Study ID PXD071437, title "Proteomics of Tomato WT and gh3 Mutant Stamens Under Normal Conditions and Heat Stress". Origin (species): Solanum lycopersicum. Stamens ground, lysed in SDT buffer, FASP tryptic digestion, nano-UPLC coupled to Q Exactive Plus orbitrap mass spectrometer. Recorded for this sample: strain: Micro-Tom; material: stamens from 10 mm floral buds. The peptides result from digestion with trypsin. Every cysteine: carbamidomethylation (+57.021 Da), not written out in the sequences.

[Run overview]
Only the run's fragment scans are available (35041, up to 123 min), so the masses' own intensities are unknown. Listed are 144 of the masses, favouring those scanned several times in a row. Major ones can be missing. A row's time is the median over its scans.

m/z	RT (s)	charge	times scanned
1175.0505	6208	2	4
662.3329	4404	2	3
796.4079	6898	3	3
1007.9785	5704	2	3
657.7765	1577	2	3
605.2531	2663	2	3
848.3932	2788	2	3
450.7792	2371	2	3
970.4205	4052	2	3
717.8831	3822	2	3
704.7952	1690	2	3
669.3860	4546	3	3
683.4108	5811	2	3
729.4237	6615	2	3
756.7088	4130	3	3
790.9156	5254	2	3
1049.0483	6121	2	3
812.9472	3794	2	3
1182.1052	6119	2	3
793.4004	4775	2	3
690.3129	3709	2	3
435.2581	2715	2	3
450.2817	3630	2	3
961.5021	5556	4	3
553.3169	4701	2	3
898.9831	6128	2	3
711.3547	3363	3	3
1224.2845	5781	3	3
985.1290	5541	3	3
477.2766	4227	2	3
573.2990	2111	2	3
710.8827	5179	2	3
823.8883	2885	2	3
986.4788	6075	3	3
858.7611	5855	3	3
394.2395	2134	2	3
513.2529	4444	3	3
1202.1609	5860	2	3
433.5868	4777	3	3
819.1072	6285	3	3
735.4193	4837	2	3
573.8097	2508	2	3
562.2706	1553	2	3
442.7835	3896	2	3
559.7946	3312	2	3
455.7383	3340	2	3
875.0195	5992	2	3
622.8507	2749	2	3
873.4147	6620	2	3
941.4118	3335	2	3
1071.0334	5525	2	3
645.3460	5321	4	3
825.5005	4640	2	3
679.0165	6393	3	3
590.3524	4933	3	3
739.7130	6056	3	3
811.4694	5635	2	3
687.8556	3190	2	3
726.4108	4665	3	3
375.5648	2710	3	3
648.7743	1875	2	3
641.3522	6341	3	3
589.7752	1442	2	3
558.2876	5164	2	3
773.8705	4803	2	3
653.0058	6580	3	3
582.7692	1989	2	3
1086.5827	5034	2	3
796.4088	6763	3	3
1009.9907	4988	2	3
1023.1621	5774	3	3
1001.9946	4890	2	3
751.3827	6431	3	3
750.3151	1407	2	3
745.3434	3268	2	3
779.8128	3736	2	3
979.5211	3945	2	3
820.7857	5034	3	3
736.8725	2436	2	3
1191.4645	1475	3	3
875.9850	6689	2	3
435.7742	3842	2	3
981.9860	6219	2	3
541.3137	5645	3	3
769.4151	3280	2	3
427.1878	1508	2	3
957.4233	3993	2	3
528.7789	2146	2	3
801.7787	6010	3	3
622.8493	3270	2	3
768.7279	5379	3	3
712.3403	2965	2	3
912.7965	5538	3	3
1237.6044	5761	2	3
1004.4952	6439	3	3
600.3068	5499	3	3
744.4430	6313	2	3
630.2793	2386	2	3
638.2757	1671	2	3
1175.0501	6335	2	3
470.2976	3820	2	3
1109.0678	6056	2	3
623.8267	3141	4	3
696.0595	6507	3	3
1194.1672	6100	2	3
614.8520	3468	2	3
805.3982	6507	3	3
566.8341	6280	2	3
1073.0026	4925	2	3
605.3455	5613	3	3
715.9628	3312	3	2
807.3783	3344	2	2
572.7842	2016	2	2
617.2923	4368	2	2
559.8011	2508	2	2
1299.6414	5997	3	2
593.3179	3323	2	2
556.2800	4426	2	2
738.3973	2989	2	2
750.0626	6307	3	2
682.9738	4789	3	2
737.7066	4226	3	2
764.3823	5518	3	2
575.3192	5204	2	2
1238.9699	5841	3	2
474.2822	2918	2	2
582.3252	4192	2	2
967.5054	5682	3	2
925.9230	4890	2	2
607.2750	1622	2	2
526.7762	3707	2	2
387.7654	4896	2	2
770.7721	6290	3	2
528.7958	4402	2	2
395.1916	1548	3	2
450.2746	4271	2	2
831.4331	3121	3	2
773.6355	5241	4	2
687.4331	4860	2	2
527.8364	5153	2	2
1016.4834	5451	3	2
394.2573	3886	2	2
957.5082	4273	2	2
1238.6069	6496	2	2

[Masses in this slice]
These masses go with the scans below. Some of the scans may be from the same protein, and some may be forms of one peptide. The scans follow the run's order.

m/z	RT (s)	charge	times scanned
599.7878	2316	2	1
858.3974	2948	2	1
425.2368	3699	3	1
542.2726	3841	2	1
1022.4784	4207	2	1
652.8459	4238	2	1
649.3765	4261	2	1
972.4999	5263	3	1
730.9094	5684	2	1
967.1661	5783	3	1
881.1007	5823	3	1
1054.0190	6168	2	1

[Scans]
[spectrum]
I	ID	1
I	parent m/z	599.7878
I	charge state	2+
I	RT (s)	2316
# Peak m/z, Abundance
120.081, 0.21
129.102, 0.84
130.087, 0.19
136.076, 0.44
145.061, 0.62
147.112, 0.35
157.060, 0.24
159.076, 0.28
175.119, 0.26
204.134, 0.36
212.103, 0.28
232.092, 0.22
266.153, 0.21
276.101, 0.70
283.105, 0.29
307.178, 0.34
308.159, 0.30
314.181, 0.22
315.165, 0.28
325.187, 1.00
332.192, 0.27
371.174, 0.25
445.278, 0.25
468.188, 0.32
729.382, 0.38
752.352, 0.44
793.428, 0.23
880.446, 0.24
Assignment: SGSSSSNFLQGK
Certainty: 99%
From: 3-oxo-5-alpha-steroid 4-dehydrogenase C-terminal domain-containing protein (LOC101254751, A0A3Q7INZ7)
Fragment matches:
120.081	imm. F
129.102	y1-H2O
130.087	y1-NH3
145.061	b2
147.112	y1
204.134	y2
232.092	b3
314.181	y3-H2O
315.165	y3-NH3
332.192	y3
445.278	y4
793.428	y7
880.446	y8

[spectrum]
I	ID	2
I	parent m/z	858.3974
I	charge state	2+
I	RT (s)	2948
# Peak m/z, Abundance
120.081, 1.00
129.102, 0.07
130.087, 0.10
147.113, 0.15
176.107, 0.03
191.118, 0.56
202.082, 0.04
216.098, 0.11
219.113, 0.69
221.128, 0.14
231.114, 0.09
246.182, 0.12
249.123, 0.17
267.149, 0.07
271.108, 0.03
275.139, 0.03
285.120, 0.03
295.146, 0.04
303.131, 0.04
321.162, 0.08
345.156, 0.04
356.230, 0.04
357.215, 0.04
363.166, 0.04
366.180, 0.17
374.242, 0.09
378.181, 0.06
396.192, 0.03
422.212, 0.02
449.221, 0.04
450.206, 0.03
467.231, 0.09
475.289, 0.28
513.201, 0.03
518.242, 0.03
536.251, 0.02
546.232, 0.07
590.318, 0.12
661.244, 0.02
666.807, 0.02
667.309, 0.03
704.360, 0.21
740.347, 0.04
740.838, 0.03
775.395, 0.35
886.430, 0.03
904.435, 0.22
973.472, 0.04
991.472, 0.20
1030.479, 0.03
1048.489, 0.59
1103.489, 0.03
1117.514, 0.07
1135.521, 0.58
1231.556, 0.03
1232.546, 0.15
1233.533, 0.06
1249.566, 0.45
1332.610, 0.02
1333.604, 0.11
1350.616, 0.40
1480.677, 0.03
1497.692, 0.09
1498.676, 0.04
Assignment: AFFTNSGSEANDTQVK
Certainty: 99%
From: Gamma aminobutyrate transaminase 1, mitochondrial (GABA-TP1, Q84P54) (or a close relative)
Fragment matches:
120.081	imm. F
129.102	y1-H2O
130.087	y1-NH3
147.113	y1
191.118	a2
202.082	internal NS
216.098	internal TN
219.113	b2
221.128	internal FT-CO
231.114	internal FT-H2O
246.182	y2
249.123	internal FT
267.149	internal FF-CO
285.120	internal TNS-H2O
295.146	internal FF
303.131	internal TNS
345.156	internal FTN-H2O
356.230	y3-H2O
357.215	y3-NH3
363.166	internal FTN
366.180	b3
374.242	y3
378.181	internal FFT-H2O
396.192	internal FFT
449.221	b4-H2O
467.231	b4
475.289	y4
590.318	y5
666.807	y13-H2O^2+
667.309	y13-H2O^2+ M+1
704.360	y6
740.347	y14-H2O^2+
740.838	y14-NH3^2+
775.395	y7
886.430	y8-H2O
904.435	y8
973.472	y9-H2O
991.472	y9
1030.479	y10-H2O
1048.489	y10
1117.514	y11-H2O
1135.521	y11
1231.556	y12-H2O
1232.546	y12-NH3
1249.566	y12
1332.610	y13-H2O
1333.604	y13-NH3
1350.616	y13
1480.677	y14-NH3
1497.692	y14

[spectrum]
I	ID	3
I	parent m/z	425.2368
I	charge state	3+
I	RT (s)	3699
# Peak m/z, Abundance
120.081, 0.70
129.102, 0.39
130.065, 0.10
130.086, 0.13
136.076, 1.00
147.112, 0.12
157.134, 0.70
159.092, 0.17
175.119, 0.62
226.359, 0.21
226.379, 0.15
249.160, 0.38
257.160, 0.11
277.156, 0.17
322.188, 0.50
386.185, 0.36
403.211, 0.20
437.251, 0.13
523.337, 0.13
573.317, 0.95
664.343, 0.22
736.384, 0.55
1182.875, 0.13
Assignment: unknown

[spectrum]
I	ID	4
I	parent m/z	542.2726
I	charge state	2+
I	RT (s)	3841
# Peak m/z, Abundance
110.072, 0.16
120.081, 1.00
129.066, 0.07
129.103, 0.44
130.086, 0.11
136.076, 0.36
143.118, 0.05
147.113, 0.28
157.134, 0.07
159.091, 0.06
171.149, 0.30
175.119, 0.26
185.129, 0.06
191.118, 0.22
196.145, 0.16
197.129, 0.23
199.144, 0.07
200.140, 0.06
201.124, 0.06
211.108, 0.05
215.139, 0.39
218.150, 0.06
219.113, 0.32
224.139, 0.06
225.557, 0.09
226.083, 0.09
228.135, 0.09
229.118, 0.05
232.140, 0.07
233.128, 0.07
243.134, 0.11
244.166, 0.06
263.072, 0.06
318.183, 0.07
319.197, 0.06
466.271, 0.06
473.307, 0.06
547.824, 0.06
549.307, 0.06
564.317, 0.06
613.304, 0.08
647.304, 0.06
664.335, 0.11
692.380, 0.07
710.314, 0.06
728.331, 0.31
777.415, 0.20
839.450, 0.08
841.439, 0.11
Assignment: ELLDM[Oxidation]FTAK
Certainty: 99%
From: Gamma aminobutyrate transaminase 1, mitochondrial (GABA-TP1, Q84P54)
Fragment matches:
120.081	imm. F
129.103	y1-H2O
130.086	y1-NH3
147.113	y1
200.140	y2-H2O
201.124	y2-NH3
215.139	a2
218.150	y2
243.134	b2
319.197	y3
466.271	y4
549.307	y5-CH4SO
613.304	y5
664.335	y6-CH4SO
710.314	y6-H2O
728.331	y6
777.415	y7-CH4SO

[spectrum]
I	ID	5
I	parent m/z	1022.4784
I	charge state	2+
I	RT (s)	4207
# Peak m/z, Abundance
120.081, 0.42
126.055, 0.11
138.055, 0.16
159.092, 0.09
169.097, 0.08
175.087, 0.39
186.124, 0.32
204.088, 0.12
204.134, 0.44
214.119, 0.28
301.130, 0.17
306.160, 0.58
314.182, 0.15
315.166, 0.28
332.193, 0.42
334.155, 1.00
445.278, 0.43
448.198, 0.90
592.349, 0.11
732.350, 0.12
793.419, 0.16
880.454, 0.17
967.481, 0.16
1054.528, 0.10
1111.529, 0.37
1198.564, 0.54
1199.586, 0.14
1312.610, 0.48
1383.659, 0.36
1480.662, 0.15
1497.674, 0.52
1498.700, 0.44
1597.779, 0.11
Relative to scan 1, the neutral mass is about 845.38 Da heavier. Recurring here: scan 1's y2, y3, y4, y7 and y8.
Assignment: FWNVNANSGSSSSNFLQGK
Certainty: 99%
From: 3-oxo-5-alpha-steroid 4-dehydrogenase C-terminal domain-containing protein (LOC101254751, A0A3Q7INZ7)
Fragment matches:
120.081	imm. F
159.092	imm. W
186.124	y2-H2O
204.134	y2
214.119	internal NV
301.130	internal WN
306.160	a2
314.182	y3-H2O
315.166	y3-NH3
332.193	y3
334.155	b2
445.278	y4
448.198	b3
592.349	y5
732.350	b6
793.419	y7
880.454	y8
967.481	y9
1054.528	y10
1111.529	y11
1198.564	y12
1312.610	y13
1383.659	y14
1480.662	y15-NH3
1497.674	y15

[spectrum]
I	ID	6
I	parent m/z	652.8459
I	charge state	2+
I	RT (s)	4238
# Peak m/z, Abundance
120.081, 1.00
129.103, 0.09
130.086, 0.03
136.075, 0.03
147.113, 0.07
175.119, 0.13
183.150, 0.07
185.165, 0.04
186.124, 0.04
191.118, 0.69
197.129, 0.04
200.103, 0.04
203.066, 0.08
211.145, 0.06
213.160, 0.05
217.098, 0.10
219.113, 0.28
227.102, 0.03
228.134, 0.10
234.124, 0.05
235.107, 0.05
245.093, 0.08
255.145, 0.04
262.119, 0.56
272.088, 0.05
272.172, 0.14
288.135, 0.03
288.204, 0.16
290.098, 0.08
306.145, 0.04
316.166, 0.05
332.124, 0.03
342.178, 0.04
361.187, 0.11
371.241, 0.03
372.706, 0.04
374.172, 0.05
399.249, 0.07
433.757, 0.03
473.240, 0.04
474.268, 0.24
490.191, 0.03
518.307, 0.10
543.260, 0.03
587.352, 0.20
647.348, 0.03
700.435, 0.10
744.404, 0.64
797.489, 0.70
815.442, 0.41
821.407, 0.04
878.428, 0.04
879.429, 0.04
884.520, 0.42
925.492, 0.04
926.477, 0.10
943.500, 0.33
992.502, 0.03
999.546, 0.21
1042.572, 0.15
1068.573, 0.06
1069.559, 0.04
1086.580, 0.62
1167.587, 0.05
Assignment: AFSDSPIIGEIR
Certainty: 99%
From: Gamma aminobutyrate transaminase 1, mitochondrial (GABA-TP1, Q84P54) (or a close relative)
Fragment matches:
120.081	imm. F
175.119	y1
183.150	internal PI-CO
191.118	a2
203.066	internal SD
211.145	internal PI
217.098	internal FS-H2O
219.113	b2
235.107	internal FS
272.088	internal SDS-H2O
288.135	b3-H2O
288.204	y2
290.098	internal SDS
306.145	b3
399.249	y7^2+
433.757	y8-H2O^2+
474.268	y4
490.191	b5-H2O
587.352	y5
700.435	y6
797.489	y7
884.520	y8
999.546	y9
1068.573	y10-H2O
1069.559	y10-NH3
1086.580	y10

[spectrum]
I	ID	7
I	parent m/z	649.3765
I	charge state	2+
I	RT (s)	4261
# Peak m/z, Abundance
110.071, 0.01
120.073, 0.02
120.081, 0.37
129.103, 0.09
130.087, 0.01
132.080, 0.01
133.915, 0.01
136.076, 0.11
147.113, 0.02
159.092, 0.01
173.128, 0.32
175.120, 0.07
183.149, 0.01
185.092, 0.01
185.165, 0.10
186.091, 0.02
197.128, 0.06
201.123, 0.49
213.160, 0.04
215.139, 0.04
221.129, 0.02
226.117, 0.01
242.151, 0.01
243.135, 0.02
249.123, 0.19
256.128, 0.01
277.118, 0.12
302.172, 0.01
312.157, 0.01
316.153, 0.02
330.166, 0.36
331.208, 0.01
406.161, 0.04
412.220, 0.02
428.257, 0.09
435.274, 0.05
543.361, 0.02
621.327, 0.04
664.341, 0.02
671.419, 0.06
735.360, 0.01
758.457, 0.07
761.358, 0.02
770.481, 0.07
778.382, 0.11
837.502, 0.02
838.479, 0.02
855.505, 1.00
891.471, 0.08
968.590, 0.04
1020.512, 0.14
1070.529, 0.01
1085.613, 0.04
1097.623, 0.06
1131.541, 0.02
Assignment: SLEIPSGAVIVGR
Certainty: 99%
From: FHA domain-containing protein (LOC101252420, A0A3Q7EA78)
Fragment matches:
173.128	a2
175.120	y1
185.092	internal PS
185.165	internal VI-CO
201.123	b2
213.160	internal VI
215.139	internal LE-CO
243.135	internal LE
302.172	a3
312.157	b3-H2O
330.166	b3
331.208	y3
412.220	internal PSGAV
428.257	y9^2+
543.361	y5
671.419	y7
758.457	y8
837.502	y9-H2O
838.479	y9-NH3
855.505	y9
968.590	y10
1097.623	y11
Looks chimeric with: FEELNNDLFR (2+), giving b2 277.118, b3 406.161, y3 435.274, y5 664.341, y6 778.382, y7 891.471, y8 1020.512

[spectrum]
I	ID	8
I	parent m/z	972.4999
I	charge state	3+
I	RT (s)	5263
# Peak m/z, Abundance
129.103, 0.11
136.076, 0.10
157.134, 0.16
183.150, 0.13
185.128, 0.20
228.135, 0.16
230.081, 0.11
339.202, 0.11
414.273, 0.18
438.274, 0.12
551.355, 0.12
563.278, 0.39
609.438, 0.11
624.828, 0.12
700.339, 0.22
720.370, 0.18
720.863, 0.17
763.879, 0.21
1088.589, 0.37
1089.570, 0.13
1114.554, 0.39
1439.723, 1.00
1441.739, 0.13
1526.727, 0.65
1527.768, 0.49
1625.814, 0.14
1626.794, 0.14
Assignment: ALSSAYM[Oxidation]PIGAVLVSPEVSDVIHSQSNK
Certainty: 90%
From: Gamma aminobutyrate transaminase 1, mitochondrial (GABA-TP1, Q84P54)
Fragment matches:
129.103	y1-H2O
136.076	imm. Y
157.134	a2
185.128	b2
228.135	internal GAV
339.202	internal PIGA
438.274	internal PIGAV
551.355	internal PIGAVL
563.278	y5
700.339	y6
720.370	y13^2+
763.879	y14^2+
1088.589	y21^2+
1114.554	y10
1439.723	y13
1526.727	y14
1625.814	y15

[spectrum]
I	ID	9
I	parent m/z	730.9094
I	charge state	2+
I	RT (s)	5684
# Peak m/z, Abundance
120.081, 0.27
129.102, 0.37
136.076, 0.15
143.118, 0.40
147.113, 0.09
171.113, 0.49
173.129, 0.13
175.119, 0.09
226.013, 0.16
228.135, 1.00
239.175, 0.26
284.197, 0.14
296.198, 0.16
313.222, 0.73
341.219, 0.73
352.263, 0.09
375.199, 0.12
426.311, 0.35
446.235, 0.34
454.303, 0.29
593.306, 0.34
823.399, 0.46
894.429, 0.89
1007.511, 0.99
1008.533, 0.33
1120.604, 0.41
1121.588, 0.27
Assignment: GLGLILATEFANNK
Certainty: 99%
From: Gamma aminobutyrate transaminase 1, mitochondrial (GABA-TP1, Q84P54)
Fragment matches:
120.081	imm. F
129.102	y1-H2O
143.118	a2
147.113	y1
171.113	b2
228.135	b3
284.197	internal LGL
313.222	a4
341.219	b4
375.199	y3
426.311	a5
446.235	y4
454.303	b5
593.306	y5
823.399	y7
894.429	y8
1007.511	y9
1120.604	y10

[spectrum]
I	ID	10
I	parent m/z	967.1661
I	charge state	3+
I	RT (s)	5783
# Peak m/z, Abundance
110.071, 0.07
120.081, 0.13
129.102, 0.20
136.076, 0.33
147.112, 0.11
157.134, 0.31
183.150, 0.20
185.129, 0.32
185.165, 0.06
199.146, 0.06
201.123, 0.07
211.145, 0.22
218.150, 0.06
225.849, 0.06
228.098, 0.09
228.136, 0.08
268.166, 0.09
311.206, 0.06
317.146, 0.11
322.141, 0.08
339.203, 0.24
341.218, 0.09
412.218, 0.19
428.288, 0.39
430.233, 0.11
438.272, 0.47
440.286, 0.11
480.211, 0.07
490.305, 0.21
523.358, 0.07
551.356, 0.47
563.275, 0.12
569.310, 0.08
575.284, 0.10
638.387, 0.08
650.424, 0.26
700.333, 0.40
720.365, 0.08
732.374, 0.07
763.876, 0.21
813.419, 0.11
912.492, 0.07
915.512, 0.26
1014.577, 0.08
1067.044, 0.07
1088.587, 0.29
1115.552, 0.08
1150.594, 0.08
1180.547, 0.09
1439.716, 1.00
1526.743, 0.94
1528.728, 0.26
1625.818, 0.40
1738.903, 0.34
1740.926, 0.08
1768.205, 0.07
Compared with scan 8, the neutral mass is about 16.00 Da lighter. Recurring here: scan 8's y5, y6, y13, y13^2+, y14, y14^2+, y15 and y21^2+.
Assignment: ALSSAYMPIGAVLVSPEVSDVIHSQSNK
Certainty: 90%
From: Gamma aminobutyrate transaminase 1, mitochondrial (GABA-TP1, Q84P54)
Fragment matches:
110.071	imm. H
129.102	y1-H2O
136.076	imm. Y
147.112	y1
157.134	a2
183.150	internal PI-CO
185.129	b2
201.123	internal LS
211.145	internal PI
228.136	internal GAV
268.166	internal PIG
322.141	internal SAY
339.203	internal PIGA
341.218	internal IGAV
412.218	b5-H2O
430.233	b5
438.272	internal PIGAV
551.356	internal PIGAVL
563.275	y5
575.284	b6-H2O
700.333	y6
720.365	y13^2+
763.876	y14^2+
813.419	y7
912.492	y8
1088.587	y21^2+
1439.716	y13
1526.743	y14
1625.818	y15
1738.903	y16

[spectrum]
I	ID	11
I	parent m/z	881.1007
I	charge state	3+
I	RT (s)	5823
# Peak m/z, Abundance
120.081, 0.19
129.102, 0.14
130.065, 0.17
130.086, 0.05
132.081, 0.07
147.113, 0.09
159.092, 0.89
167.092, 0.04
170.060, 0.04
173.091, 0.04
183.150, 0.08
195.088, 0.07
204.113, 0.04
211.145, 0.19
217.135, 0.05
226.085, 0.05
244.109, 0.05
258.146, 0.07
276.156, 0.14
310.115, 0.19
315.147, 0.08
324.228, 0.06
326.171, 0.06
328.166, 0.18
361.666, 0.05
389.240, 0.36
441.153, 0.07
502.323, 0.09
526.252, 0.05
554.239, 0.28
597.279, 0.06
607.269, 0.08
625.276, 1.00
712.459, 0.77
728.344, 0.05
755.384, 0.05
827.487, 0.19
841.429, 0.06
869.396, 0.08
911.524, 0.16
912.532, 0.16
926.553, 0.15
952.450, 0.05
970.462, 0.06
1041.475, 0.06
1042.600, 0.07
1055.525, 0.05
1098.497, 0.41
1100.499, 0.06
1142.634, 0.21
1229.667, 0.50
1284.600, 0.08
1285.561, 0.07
Assignment: GHDMLAPFTAGWQSTDVDPLIIEK
Certainty: 99%
From: Gamma aminobutyrate transaminase 1, mitochondrial (GABA-TP1, Q84P54)
Fragment matches:
120.081	imm. F
129.102	y1-H2O
130.086	y1-NH3
147.113	y1
159.092	imm. W
167.092	a2
173.091	internal TA
183.150	internal PL-CO
195.088	b2
211.145	internal PL
244.109	internal GW
258.146	y2-H2O
276.156	y2
310.115	b3
315.147	internal WQ
324.228	internal PLI
326.171	internal DPL
361.666	b7^2+
389.240	y3
441.153	b4
502.323	y4
554.239	b5
597.279	a6
607.269	b6-H2O
625.276	b6
712.459	y6
827.487	y7
869.396	b8
926.553	y8
1041.475	b10
1098.497	b11
1142.634	y10
1229.667	y11

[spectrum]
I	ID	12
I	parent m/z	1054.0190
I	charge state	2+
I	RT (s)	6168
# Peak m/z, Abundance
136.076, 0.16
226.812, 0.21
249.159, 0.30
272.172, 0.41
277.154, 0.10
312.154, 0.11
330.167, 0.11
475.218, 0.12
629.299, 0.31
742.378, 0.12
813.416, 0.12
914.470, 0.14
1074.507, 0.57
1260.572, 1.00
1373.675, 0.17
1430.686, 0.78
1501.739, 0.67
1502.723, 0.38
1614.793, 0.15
Assignment: YIDTLAGLWCTALGGNEPR
Certainty: 99%
From: Gamma aminobutyrate transaminase 1, mitochondrial (GABA-TP1, Q84P54)
Fragment matches:
136.076	imm. Y
249.159	a2
272.172	y2
277.154	b2
312.154	internal IDT-H2O
330.167	internal IDT
475.218	b4-H2O
629.299	y6
742.378	y7
813.416	y8
914.470	y9
1074.507	y10
1260.572	y11
1373.675	y12
1430.686	y13
1501.739	y14
1614.793	y15

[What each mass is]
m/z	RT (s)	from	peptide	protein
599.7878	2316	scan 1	SGSSSSNFLQGK	3-oxo-5-alpha-steroid 4-dehydrogenase C-terminal domain-containing protein (A0A3Q7INZ7)
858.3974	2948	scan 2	AFFTNSGSEANDTQVK	GABA-TP1 (or a close relative)
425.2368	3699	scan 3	unknown	-
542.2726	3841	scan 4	ELLDM[Oxidation]FTAK	GABA-TP1
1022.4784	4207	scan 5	FWNVNANSGSSSSNFLQGK	3-oxo-5-alpha-steroid 4-dehydrogenase C-terminal domain-containing protein (A0A3Q7INZ7)
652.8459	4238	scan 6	AFSDSPIIGEIR	GABA-TP1 (or a close relative)
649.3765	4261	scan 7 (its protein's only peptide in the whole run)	SLEIPSGAVIVGR	FHA domain-containing protein (A0A3Q7EA78) (rests on one peptide)
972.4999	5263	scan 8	ALSSAYM[Oxidation]PIGAVLVSPEVSDVIHSQSNK	GABA-TP1
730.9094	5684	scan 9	GLGLILATEFANNK	GABA-TP1
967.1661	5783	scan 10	ALSSAYMPIGAVLVSPEVSDVIHSQSNK	GABA-TP1
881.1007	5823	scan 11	GHDMLAPFTAGWQSTDVDPLIIEK	GABA-TP1
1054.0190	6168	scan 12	YIDTLAGLWCTALGGNEPR	GABA-TP1

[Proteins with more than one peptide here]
- Scans 1 and 5: 2 peptides of 3-oxo-5-alpha-steroid 4-dehydrogenase C-terminal domain-containing protein (LOC101254751, A0A3Q7INZ7). These scans cover residues 43-61 of its 266 residues.
- Scans 2, 4, 6, 8, 9, 10, 11 and 12: 7 peptides of Gamma aminobutyrate transaminase 1, mitochondrial (GABA-TP1, Q84P54). These scans cover residues 66-89, 103-121, 153-161, 166-181, 342-369 and 418-443 of its 515 residues. 2 of the peptides could also come from a close relative.